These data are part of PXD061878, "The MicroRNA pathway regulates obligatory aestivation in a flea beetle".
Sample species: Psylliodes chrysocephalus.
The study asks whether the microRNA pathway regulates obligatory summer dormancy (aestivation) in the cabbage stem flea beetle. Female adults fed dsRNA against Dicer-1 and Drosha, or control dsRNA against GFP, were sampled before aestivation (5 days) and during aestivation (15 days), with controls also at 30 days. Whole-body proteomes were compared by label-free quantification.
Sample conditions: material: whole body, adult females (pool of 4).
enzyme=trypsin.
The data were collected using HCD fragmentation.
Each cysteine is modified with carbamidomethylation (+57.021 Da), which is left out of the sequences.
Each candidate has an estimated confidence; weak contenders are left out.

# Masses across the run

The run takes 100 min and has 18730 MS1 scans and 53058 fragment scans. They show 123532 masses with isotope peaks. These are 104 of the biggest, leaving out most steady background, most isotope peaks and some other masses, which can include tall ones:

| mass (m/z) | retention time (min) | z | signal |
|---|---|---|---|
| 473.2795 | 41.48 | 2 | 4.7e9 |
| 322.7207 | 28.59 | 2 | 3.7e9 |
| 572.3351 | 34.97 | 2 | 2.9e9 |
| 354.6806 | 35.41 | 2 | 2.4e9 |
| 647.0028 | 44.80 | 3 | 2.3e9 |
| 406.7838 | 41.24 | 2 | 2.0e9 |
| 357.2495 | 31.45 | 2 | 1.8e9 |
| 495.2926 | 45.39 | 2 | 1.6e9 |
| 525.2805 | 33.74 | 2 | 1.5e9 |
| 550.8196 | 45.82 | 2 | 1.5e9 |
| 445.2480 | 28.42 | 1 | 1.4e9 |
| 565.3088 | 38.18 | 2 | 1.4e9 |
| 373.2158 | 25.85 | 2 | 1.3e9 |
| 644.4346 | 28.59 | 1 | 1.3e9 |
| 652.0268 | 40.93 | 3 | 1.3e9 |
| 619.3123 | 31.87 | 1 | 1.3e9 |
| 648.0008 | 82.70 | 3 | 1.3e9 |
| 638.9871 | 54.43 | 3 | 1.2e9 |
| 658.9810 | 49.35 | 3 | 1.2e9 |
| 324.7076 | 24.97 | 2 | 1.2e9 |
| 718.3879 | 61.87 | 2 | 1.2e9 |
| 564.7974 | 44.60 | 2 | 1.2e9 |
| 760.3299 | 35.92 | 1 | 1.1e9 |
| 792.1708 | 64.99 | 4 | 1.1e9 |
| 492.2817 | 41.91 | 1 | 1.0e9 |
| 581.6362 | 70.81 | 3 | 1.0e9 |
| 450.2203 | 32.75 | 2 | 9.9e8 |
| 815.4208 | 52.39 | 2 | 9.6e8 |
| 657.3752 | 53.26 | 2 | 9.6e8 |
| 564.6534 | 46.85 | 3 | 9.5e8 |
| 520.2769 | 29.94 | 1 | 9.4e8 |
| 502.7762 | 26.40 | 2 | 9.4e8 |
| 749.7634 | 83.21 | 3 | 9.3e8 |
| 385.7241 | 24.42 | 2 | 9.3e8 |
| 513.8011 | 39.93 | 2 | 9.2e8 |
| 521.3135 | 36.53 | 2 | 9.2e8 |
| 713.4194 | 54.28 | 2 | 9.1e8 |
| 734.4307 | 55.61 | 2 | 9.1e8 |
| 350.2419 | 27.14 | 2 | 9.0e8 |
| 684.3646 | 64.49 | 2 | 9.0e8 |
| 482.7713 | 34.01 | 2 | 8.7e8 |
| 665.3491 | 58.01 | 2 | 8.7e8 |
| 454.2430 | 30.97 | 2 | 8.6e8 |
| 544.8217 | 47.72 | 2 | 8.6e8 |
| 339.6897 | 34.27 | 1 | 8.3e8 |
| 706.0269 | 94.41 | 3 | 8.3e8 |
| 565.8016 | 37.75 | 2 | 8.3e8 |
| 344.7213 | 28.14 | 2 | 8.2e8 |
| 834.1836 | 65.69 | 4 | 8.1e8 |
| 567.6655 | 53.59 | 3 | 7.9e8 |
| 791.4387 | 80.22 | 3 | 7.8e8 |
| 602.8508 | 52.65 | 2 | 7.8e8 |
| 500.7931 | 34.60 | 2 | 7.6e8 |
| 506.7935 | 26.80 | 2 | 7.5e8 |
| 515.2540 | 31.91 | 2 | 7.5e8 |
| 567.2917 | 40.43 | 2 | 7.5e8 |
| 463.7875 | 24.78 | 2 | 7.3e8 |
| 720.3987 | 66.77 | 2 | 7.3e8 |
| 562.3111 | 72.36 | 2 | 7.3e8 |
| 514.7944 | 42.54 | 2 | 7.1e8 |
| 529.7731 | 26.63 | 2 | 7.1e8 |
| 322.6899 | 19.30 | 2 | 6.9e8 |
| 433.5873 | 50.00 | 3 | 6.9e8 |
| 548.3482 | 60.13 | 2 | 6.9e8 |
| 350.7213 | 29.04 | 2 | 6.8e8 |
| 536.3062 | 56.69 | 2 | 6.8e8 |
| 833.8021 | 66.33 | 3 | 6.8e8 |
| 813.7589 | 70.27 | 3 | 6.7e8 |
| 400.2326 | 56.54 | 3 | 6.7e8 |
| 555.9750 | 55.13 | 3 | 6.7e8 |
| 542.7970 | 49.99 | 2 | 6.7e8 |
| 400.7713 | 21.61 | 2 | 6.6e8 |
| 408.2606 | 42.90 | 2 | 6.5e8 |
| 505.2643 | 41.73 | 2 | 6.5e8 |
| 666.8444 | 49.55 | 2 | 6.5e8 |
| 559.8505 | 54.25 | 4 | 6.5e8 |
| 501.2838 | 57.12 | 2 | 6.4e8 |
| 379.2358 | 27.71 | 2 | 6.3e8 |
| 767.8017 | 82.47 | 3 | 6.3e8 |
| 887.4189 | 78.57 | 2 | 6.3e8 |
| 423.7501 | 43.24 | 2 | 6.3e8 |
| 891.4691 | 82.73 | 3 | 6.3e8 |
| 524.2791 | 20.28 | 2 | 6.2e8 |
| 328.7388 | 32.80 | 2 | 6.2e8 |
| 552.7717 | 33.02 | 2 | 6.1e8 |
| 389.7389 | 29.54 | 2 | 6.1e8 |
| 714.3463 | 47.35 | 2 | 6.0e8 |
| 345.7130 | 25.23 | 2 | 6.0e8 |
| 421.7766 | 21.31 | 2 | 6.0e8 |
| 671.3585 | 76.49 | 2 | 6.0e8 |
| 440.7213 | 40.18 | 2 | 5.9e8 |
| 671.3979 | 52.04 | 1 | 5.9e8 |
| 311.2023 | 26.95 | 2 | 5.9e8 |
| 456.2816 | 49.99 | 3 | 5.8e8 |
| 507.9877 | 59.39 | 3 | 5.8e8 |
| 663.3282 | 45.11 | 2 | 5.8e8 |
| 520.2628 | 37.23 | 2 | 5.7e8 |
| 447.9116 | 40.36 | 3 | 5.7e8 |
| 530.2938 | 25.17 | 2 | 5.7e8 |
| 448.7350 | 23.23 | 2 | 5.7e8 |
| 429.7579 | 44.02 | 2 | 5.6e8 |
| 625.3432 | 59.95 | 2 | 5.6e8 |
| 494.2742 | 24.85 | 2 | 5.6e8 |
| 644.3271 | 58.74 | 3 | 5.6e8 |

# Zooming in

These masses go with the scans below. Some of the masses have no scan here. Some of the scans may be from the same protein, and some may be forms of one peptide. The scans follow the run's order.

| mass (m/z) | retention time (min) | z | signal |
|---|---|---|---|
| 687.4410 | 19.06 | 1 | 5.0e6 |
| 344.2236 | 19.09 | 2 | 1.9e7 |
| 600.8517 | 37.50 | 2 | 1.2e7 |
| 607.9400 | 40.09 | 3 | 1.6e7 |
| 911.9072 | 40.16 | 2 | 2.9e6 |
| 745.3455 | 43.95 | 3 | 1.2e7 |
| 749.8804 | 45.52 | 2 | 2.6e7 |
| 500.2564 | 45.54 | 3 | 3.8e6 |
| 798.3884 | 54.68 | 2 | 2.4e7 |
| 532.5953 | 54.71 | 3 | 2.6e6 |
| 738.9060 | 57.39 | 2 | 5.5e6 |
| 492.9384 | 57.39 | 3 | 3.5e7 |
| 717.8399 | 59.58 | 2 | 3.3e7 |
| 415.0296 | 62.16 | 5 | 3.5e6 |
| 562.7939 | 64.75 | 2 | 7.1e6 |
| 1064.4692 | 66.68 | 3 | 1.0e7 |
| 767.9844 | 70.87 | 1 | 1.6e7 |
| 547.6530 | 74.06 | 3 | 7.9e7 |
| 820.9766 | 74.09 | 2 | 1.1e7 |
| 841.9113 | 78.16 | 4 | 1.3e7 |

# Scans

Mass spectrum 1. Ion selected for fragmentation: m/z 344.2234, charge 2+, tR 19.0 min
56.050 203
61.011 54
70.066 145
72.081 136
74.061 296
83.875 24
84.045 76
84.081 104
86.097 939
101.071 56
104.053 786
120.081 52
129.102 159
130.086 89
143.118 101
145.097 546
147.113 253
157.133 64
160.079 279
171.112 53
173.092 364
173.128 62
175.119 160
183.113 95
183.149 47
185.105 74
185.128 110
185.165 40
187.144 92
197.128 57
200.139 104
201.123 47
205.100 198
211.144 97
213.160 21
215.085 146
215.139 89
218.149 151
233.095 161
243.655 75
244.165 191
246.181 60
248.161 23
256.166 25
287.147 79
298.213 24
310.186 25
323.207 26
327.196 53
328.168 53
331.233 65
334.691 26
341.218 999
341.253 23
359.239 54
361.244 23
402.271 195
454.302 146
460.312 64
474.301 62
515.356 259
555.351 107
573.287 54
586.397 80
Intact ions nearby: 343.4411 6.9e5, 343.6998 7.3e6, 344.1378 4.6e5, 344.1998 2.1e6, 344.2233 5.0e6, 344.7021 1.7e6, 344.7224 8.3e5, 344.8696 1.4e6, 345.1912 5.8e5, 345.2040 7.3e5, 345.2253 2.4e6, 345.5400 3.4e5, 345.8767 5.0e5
Peak assignments:
74.061  a1+
84.081  K-NH3 immonium
86.097  L/I immonium
129.102  y1-H2O+
130.086  y1-NH3+
145.097  a2+
147.113  y1+
173.092  b2+
200.139  y2-H2O+
201.123  y2-NH3+
218.149  y2+
256.166  internal AIA
298.213  internal IAL
331.233  y3+
402.271  y4+
515.356  y5+
586.397  y6+
Likeliest peptide: TAIALAK, probability 99%
Source protein: 1,4-alpha-glucan branching enzyme (PSYICH_LOCUS12677, A0A9P0GJT3)

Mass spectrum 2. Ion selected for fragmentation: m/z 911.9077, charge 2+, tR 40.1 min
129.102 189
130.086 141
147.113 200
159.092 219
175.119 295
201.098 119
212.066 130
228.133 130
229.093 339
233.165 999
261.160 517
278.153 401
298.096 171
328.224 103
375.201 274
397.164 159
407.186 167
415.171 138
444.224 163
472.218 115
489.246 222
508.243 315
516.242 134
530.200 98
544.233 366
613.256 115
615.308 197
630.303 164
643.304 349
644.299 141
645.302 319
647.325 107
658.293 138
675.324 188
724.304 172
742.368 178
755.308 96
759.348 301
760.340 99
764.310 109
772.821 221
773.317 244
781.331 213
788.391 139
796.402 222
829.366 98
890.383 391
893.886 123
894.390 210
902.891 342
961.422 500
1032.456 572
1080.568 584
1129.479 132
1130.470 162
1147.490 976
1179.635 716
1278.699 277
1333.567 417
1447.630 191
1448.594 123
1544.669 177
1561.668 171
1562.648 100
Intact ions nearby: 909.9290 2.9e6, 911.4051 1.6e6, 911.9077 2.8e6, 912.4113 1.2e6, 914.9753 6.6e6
Peak assignments:
129.102  y1-H2O+
130.086  y1-NH3+
147.113  y1+
159.092  W immonium
201.098  internal NN-CO
228.133  internal LN
229.093  internal NN
233.165  a2+
261.160  b2+
278.153  y2+
375.201  b3+
415.171  internal NNW
472.218  b4-NH3+
489.246  b4+
508.243  y4+
530.200  internal NNWD
645.302  y5+
647.325  a5+
658.293  b5-NH3+
675.324  b5+
724.304  y12++
759.348  y6+
764.310  b13-NH3++
772.821  b13++
773.317  b6-NH3+
781.331  y13++
829.366  y14-NH3++
890.383  y7+
902.891  precursor-NH3++
961.422  y8+
1032.456  y9+
1129.479  y10-H2O+
1130.470  y10-NH3+
1147.490  y10+
1333.567  y11+
1447.630  y12+
1544.669  b13+
1561.668  y13+
Likeliest peptide: FLNNWDAAMNHTEMK selected as M+1, probability 99%
Source protein: 1,4-alpha-glucan branching enzyme (PSYICH_LOCUS12677, A0A9P0GJT3)

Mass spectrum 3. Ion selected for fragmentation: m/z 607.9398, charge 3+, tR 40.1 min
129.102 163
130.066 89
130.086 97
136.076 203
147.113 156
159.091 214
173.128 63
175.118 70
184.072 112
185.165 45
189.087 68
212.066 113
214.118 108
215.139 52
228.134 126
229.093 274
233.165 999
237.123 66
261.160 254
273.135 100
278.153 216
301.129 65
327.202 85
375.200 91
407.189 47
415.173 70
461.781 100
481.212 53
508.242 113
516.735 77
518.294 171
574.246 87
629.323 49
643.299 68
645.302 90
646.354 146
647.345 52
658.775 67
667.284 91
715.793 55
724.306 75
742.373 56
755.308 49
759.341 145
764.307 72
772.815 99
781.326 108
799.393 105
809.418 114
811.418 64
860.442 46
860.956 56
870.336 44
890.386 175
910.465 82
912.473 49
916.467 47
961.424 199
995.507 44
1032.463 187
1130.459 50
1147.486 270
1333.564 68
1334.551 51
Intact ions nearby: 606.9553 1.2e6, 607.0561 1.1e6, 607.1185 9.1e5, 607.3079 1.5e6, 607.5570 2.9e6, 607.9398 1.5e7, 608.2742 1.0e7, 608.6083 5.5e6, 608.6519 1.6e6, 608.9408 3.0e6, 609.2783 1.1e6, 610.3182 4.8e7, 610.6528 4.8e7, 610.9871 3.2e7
Peak assignments:
129.102  y1-H2O+
130.086  y1-NH3+
147.113  y1+
159.091  W immonium
228.134  internal LN
229.093  internal NN
233.165  a2+
261.160  b2+
273.135  internal NW-CO
278.153  y2+
301.129  internal NW
375.200  b3+
407.189  y3+
415.173  internal NNW
481.212  y8++
508.242  y4+
516.735  y9++
574.246  y10++
645.302  y5+
658.775  y11-NH3++
667.284  y11++
715.793  y12-NH3++
724.306  y12++
759.341  y6+
764.307  b13-NH3++
772.815  y13-NH3++
781.326  y13++
890.386  y7+
961.424  y8+
1032.463  y9+
1130.459  y10-NH3+
1147.486  y10+
1333.564  y11+
Likeliest peptide: FLNNWDAAMNHTEMK, probability 99%
Source protein: 1,4-alpha-glucan branching enzyme (PSYICH_LOCUS12677, A0A9P0GJT3)

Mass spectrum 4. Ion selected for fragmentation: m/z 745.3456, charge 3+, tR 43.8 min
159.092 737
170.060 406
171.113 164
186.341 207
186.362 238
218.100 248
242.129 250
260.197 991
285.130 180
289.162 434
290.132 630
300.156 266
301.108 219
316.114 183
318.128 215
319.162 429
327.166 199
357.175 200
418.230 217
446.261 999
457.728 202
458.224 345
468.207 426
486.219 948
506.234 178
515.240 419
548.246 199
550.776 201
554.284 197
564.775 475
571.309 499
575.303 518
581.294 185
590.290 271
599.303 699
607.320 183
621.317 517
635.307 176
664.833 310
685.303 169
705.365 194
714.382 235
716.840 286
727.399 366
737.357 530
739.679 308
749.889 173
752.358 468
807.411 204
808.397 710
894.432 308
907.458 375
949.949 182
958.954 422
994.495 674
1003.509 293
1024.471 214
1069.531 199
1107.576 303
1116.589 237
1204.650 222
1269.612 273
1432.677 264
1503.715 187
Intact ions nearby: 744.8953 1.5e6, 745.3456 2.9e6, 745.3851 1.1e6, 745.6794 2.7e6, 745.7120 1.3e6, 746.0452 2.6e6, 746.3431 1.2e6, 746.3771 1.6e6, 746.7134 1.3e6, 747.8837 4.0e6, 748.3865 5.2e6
Peak assignments:
159.092  W immonium
290.132  a2+
318.128  b2+
319.162  y3+
418.230  y4+
635.307  y12++
716.840  y13++
752.358  y14++
894.432  y17++
949.949  y18-H2O++
958.954  y18++
1024.471  y19++
1069.531  y10+
1269.612  y12+
1432.677  y13+
1503.715  y14+
Likeliest peptide: WMEGNIAYAESHDQALVGDK, probability 90%
Source protein: 1,4-alpha-glucan branching enzyme (PSYICH_LOCUS12677, A0A9P0GJT3)

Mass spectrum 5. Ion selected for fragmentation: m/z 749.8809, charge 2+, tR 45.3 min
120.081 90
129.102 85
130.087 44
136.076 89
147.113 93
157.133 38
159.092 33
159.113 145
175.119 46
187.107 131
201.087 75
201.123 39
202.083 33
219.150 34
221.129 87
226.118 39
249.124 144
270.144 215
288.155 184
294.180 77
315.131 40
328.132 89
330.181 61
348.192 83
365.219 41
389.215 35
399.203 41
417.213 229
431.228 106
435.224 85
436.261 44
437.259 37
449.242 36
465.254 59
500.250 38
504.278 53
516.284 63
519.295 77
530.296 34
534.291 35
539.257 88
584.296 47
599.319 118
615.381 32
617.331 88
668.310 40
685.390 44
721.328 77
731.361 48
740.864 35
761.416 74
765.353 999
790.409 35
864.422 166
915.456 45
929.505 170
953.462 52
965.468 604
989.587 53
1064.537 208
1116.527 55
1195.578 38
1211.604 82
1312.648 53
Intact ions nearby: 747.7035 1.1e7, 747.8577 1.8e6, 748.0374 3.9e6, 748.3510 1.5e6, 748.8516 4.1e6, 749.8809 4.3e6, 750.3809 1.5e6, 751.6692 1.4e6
Peak assignments:
120.081  F immonium
136.076  Y immonium
159.113  a2+
175.119  y1+
187.107  b2+
201.123  internal VT
221.129  internal TF-CO
249.124  internal TF
270.144  b3-H2O+
288.155  b3+
330.181  internal VTF-H2O
348.192  internal VTF
417.213  b4-H2O+
435.224  b4+
449.242  internal TFVT
516.284  b5-H2O+
534.291  b5+
539.257  y5+
617.331  b6-H2O+
765.353  y7+
864.422  y8+
965.468  y9+
1064.537  y10+
1211.604  y11+
1312.648  y12+
Likeliest peptide: SVTFVTVPEGYSGR, probability 99%
Source protein: 1,4-alpha-glucan branching enzyme (PSYICH_LOCUS12677, A0A9P0GJT3)

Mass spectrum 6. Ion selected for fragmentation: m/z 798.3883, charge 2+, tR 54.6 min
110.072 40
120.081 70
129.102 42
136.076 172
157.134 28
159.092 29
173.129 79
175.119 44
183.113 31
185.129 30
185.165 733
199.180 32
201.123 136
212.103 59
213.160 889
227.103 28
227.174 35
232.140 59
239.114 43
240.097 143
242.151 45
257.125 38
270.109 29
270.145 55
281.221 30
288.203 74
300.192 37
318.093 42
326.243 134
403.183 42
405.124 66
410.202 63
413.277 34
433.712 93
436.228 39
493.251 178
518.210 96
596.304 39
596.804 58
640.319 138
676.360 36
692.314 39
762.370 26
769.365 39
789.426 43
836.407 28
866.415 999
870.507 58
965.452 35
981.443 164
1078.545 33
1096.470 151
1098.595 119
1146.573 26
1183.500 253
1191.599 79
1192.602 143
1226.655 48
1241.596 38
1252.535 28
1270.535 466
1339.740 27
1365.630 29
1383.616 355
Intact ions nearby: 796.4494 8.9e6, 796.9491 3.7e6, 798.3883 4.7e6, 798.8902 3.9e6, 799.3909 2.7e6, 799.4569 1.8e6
Peak assignments:
120.081  F immonium
173.129  internal LS-CO
175.119  y1+
183.113  internal LS-H2O
185.165  a2+
201.123  internal LS
213.160  b2+
227.103  internal PE
232.140  y2+
300.192  internal VLS
318.093  internal SDD
326.243  b3+
403.183  internal LSSD
405.124  internal SSDD
413.277  b4+
433.712  y8++
436.228  y4+
493.251  y5+
640.319  y6+
692.314  y13++
769.365  y7+
866.415  y8+
981.443  y9+
1096.470  y10+
1183.500  y11+
1270.535  y12+
1383.616  y13+
Likeliest peptide: IVLSSDDPEFGGFGR, probability 99%
Source protein: 1,4-alpha-glucan branching enzyme (PSYICH_LOCUS12677, A0A9P0GJT3)
Another precursor seems to contribute: QQIGAPMPGTVIDIR (2+, m/z 798.43): b2+ 257.125, y2+ 288.203, y8+ 870.507, y10+ 1098.595, y12+ 1226.655, y13+ 1339.740

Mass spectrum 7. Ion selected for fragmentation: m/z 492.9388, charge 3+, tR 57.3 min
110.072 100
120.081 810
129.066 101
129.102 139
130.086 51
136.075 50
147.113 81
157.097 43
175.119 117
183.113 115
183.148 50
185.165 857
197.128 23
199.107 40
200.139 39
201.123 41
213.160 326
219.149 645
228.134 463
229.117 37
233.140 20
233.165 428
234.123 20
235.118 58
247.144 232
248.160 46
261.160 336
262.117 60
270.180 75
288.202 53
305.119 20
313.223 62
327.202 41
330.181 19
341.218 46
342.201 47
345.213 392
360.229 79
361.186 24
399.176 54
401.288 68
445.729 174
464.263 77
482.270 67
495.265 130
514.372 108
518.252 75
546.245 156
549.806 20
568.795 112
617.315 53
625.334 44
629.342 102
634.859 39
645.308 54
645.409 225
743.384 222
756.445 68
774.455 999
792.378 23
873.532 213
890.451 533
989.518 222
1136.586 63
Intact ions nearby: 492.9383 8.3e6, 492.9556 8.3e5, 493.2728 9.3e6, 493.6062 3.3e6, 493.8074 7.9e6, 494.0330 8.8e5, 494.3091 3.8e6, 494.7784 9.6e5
Peak assignments:
110.072  H immonium
120.081  F immonium
129.066  b2+
129.102  y1-H2O+
130.086  y1-NH3+
147.113  y1+
200.139  a3+
228.134  b3+
248.160  y2+
270.180  internal GVL
313.223  a4+
327.202  y3-H2O+
341.218  b4+
345.213  y3+
360.229  internal VLF
361.186  internal VFN
399.176  internal NFH
445.729  y7++
464.263  y4-H2O+
482.270  y4+
495.265  y8++
546.245  internal FNFH
568.795  y9++
625.334  y10++
629.342  y5+
743.384  y6+
890.451  y7+
989.518  y8+
1136.586  y9+
Likeliest peptide: AGVLFVFNFHPTK, probability 99%
Source protein: 1,4-alpha-glucan branching enzyme (PSYICH_LOCUS12677, A0A9P0GJT3)

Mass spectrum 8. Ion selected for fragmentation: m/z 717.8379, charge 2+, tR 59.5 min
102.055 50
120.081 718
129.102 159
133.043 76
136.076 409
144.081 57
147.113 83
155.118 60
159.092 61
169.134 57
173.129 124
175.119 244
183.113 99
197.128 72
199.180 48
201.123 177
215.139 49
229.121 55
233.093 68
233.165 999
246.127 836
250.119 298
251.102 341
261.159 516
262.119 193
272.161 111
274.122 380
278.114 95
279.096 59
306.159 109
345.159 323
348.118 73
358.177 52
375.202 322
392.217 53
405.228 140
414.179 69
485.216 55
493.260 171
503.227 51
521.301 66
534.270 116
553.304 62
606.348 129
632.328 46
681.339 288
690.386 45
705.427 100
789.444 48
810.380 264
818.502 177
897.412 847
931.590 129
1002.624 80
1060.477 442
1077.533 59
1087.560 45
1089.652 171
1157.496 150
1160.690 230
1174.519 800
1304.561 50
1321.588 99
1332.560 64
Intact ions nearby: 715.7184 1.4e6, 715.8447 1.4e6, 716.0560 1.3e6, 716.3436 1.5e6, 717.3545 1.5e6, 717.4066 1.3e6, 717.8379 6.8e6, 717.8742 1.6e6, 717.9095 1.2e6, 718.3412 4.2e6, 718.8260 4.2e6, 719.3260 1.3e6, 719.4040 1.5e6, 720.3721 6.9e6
Peak assignments:
102.055  E immonium
120.081  F immonium
136.076  Y immonium
175.119  y1+
233.093  internal YS-H2O
233.165  a2+
250.119  internal NY-CO
251.102  internal YS
261.159  b2+
262.119  internal FN
278.114  internal NY
306.159  y2+
358.177  b3-NH3+
375.202  b3+
405.228  y3+
534.270  y4+
681.339  y5+
810.380  y6+
897.412  y7+
1060.477  y8+
1157.496  y9-NH3+
1174.519  y9+
1304.561  y10-NH3+
1321.588  y10+
Likeliest peptide: LFNYSEFEVMR, probability 99%
Source protein: 1,4-alpha-glucan branching enzyme (PSYICH_LOCUS12677, A0A9P0GJT3)

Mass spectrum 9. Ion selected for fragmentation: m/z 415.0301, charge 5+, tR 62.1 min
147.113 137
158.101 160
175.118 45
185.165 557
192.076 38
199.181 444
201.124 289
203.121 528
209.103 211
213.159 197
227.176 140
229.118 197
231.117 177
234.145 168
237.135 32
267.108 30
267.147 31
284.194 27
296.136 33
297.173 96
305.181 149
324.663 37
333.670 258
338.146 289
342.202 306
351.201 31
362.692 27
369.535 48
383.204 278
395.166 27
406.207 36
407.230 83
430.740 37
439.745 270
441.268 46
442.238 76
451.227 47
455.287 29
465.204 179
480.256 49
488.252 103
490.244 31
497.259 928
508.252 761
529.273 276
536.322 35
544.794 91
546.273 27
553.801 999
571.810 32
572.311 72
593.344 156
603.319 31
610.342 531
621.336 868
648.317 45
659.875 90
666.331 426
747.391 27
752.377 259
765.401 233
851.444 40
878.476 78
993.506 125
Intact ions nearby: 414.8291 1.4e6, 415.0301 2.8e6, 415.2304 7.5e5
Peak assignments:
147.113  y1+
185.165  internal VL-CO
199.181  internal LL-CO
201.124  internal LD-CO
203.121  internal MV-CO
209.103  b2+
213.159  internal VL
227.176  internal LL
229.118  internal LD
231.117  internal MV
234.145  y2+
237.135  internal VH
267.108  internal HE
296.136  internal SHA
305.181  y3+
324.663  y6-H2O++
333.670  y6++
338.146  b3+
342.202  internal LLD
369.535  y10+++
383.204  y7++
407.230  y11+++
430.740  y8-H2O++
439.745  y8++
441.268  internal VLLD
442.238  y4+
451.227  b4+
455.287  internal LLDI
480.256  a5+
488.252  y9-H2O++
490.244  b5-H2O+
497.259  y9++
508.252  b5+
529.273  y5+
544.794  y10-H2O++
553.801  y10++
593.344  a6+
603.319  b6-H2O+
610.342  y11++
621.336  b6+
648.317  y6-H2O+
659.875  y12++
666.331  y6+
747.391  y7-H2O+
752.377  b7+
765.401  y7+
851.444  b8+
878.476  y8+
993.506  y9+
Likeliest peptide: AHELGLMVLLDIVHSHASK selected as M+1, probability 99%
Source protein: 1,4-alpha-glucan branching enzyme (PSYICH_LOCUS12677, A0A9P0GJT3)

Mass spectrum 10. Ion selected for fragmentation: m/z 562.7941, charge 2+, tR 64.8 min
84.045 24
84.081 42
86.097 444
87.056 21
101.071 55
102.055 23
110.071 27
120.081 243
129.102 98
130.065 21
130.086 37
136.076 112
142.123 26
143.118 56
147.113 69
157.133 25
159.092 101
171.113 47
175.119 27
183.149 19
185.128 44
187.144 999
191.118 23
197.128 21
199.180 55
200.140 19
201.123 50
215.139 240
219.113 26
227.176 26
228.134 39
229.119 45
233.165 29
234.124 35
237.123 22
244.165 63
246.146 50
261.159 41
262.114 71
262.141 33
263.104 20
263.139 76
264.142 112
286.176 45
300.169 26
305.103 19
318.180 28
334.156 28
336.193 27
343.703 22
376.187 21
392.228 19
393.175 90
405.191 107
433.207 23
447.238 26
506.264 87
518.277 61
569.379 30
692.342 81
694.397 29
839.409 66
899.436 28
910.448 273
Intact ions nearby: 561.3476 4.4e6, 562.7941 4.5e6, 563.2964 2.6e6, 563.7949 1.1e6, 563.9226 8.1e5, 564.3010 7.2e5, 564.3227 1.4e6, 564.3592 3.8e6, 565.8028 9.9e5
Peak assignments:
84.081  K-NH3 immonium
86.097  L/I immonium
120.081  F immonium
129.102  y1-H2O+
130.086  y1-NH3+
147.113  y1+
157.133  internal IA-CO
159.092  W immonium
185.128  internal IA
187.144  a2+
191.118  internal AF-CO
197.128  b2-H2O+
215.139  b2+
219.113  internal AF
262.141  y2+
286.176  b3+
300.169  internal WL
334.156  internal FW
405.191  internal AFW
447.238  internal FWL
506.264  y4+
518.277  internal IAFW
692.342  y5+
839.409  y6+
910.448  y7+
Likeliest peptide: TIAFWLMDK, probability 99%
Source protein: 1,4-alpha-glucan branching enzyme (PSYICH_LOCUS12677, A0A9P0GJT3)

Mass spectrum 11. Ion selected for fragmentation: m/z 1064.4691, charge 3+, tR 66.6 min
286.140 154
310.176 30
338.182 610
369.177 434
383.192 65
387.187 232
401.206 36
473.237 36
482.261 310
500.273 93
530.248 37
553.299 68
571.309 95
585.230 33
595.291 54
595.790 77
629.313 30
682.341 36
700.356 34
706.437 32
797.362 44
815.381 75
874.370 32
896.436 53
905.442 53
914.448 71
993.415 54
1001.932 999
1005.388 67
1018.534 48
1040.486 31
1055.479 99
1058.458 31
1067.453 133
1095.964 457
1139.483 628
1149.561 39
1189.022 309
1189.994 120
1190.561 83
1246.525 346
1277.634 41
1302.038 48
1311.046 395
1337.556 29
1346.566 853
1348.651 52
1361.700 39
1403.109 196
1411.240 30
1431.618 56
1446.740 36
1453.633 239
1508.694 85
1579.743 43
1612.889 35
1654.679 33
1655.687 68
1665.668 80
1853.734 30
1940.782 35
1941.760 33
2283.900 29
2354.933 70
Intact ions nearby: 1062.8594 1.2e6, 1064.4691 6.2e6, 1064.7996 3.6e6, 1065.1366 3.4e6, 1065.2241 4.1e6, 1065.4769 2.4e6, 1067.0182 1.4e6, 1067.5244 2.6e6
Peak assignments:
286.140  b3+
338.182  y2+
369.177  b4-H2O+
387.187  b4+
482.261  b5-H2O+
500.273  b5+
553.299  b6-H2O+
571.309  b6+
682.341  b7-H2O+
700.356  b7+
797.362  b8-H2O+
815.381  b8+
874.370  y14++
896.436  b9-H2O+
914.448  b9+
993.415  y17-NH3++
1001.932  y17++
1005.388  y8+
1040.486  b11-H2O+
1058.458  precursor-H2O+++
1067.453  y18++
1095.964  y19++
1139.483  y20++
1189.022  y21++
1246.525  y22++
1302.038  y23-H2O++
1311.046  y23++
1337.556  y24-H2O++
1346.566  y24++
1403.109  y25++
1431.618  y12+
1453.633  y26++
Likeliest peptide: DAVTIAEDVSGMPGTCRPVTEGCMGFDYR, probability 99%
Source protein: 1,4-alpha-glucan branching enzyme (PSYICH_LOCUS12677, A0A9P0GJT3)

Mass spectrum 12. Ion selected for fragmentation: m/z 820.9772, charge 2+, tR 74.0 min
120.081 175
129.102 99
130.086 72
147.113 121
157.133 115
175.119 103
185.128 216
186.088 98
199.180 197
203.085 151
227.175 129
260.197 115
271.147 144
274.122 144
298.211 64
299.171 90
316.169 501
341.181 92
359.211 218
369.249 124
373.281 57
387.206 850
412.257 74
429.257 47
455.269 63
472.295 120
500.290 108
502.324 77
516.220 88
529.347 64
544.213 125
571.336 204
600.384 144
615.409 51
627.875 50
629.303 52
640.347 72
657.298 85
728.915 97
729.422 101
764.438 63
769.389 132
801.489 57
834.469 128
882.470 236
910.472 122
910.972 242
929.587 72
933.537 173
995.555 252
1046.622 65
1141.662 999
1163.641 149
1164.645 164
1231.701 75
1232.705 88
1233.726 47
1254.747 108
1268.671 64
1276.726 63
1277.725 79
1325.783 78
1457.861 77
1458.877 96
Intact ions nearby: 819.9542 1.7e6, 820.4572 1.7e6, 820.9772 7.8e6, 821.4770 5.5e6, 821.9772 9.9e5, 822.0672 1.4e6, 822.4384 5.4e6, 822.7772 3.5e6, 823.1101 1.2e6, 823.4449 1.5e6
Peak assignments:
129.102  y1-H2O+
130.086  y1-NH3+
147.113  y1+
157.133  a2+
185.128  b2+
199.180  internal LL-CO
203.085  internal AM
227.175  internal LL
260.197  y2+
274.122  internal AMA
316.169  b3+
341.181  internal PDK
359.211  a4+
373.281  y3+
387.206  b4+
472.295  a5+
500.290  b5+
502.324  y4+
571.336  y9++
615.409  y5+
627.875  y10++
640.347  internal PDKWI
728.915  y12++
729.422  y12++ 13C
764.438  y13++
769.389  internal PDKWIE
801.489  y6+
929.587  y7+
1141.662  y9+
1254.747  y10+
1268.671  b11+
1325.783  y11+
Likeliest peptide: LAMAIPDKWIELLK, probability 99%
Source protein: 1,4-alpha-glucan branching enzyme (PSYICH_LOCUS12677, A0A9P0GJT3)

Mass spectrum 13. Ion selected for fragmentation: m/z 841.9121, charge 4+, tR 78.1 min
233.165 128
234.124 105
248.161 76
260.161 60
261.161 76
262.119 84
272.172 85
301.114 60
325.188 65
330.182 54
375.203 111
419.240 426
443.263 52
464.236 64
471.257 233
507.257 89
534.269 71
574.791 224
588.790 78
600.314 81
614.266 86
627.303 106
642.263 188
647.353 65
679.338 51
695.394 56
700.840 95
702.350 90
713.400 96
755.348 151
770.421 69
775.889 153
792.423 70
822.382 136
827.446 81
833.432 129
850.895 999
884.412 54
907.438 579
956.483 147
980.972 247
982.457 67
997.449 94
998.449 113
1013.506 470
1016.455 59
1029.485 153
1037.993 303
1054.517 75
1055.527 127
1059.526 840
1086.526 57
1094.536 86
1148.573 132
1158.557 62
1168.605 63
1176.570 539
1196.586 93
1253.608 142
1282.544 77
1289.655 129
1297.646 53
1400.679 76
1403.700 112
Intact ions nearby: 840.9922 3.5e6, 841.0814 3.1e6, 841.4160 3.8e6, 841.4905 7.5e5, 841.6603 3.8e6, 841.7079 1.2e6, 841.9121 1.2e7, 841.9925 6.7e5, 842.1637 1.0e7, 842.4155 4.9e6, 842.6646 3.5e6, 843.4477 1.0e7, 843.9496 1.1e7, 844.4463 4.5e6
Peak assignments:
233.165  a2+
234.124  internal NF-CO
261.161  b2+
262.119  internal NF
272.172  y2+
301.114  internal GNE
375.203  internal LNF
419.240  y3+
507.257  b10++
534.269  y4+
588.790  b11++
600.314  b5+
627.303  y10++
647.353  y5+
695.394  b6-H2O+
700.840  y11++
702.350  b13++
713.400  b6+
770.421  b7+
775.889  b14++
822.382  y13++
827.446  b8+
833.432  y6+
850.895  y14++
884.412  y23+++
907.438  y15++
956.483  b9+
980.972  y16++
1013.506  b10+
1029.485  y17-NH3++
1037.993  y17++
1059.526  y8+
1094.536  y18++
1148.573  a11+
1158.557  b11-H2O+
1176.570  b11+
1196.586  y9+
1253.608  y10+
1289.655  b12+
1400.679  y11+
1403.700  b13+
Likeliest peptide: FITHTLGGEGYLNFIGNEFGHPEWLDFPR selected as M+1, probability 99%
Source protein: 1,4-alpha-glucan branching enzyme (PSYICH_LOCUS12677, A0A9P0GJT3)

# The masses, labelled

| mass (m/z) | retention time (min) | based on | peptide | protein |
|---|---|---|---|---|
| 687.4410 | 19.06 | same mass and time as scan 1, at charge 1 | TAIALAK | 1,4-alpha-glucan branching enzyme (A0A9P0GJT3) |
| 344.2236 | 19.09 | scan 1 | TAIALAK | 1,4-alpha-glucan branching enzyme (A0A9P0GJT3) |
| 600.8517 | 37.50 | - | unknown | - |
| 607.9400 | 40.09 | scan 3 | FLNNWDAAMNHTEMK | 1,4-alpha-glucan branching enzyme (A0A9P0GJT3) |
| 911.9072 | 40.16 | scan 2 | FLNNWDAAMNHTEMK selected as M+1 | 1,4-alpha-glucan branching enzyme (A0A9P0GJT3) |
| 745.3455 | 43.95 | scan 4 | WMEGNIAYAESHDQALVGDK | 1,4-alpha-glucan branching enzyme (A0A9P0GJT3) |
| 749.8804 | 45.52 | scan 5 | SVTFVTVPEGYSGR | 1,4-alpha-glucan branching enzyme (A0A9P0GJT3) |
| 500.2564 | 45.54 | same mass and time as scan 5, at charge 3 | SVTFVTVPEGYSGR | 1,4-alpha-glucan branching enzyme (A0A9P0GJT3) |
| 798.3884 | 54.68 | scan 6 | IVLSSDDPEFGGFGR | 1,4-alpha-glucan branching enzyme (A0A9P0GJT3) |
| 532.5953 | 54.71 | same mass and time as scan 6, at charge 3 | IVLSSDDPEFGGFGR | 1,4-alpha-glucan branching enzyme (A0A9P0GJT3) |
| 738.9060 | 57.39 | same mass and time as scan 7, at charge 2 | AGVLFVFNFHPTK | 1,4-alpha-glucan branching enzyme (A0A9P0GJT3) |
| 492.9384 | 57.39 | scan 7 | AGVLFVFNFHPTK | 1,4-alpha-glucan branching enzyme (A0A9P0GJT3) |
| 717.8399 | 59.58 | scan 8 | LFNYSEFEVMR | 1,4-alpha-glucan branching enzyme (A0A9P0GJT3) |
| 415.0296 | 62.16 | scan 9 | AHELGLMVLLDIVHSHASK selected as M+1 | 1,4-alpha-glucan branching enzyme (A0A9P0GJT3) |
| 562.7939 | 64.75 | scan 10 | TIAFWLMDK | 1,4-alpha-glucan branching enzyme (A0A9P0GJT3) |
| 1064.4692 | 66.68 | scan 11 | DAVTIAEDVSGMPGTCRPVTEGCMGFDYR | 1,4-alpha-glucan branching enzyme (A0A9P0GJT3) |
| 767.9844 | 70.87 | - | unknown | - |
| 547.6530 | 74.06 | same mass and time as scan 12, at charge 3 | LAMAIPDKWIELLK | 1,4-alpha-glucan branching enzyme (A0A9P0GJT3) |
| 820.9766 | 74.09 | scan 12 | LAMAIPDKWIELLK | 1,4-alpha-glucan branching enzyme (A0A9P0GJT3) |
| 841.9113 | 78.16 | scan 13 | FITHTLGGEGYLNFIGNEFGHPEWLDFPR selected as M+1 | 1,4-alpha-glucan branching enzyme (A0A9P0GJT3) |

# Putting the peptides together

- Scans 1, 2, 3, 4, 5, 6, 7, 8, 9, 10, 11, 12 and 13: 12 peptides of 1,4-alpha-glucan branching enzyme (PSYICH_LOCUS12677, A0A9P0GJT3). These scans cover residues 270-288, 320-330, 400-442, 463-491, 519-547, 573-587, 613-625, 642-656, 660-673 and 685-691 of its 692 residues.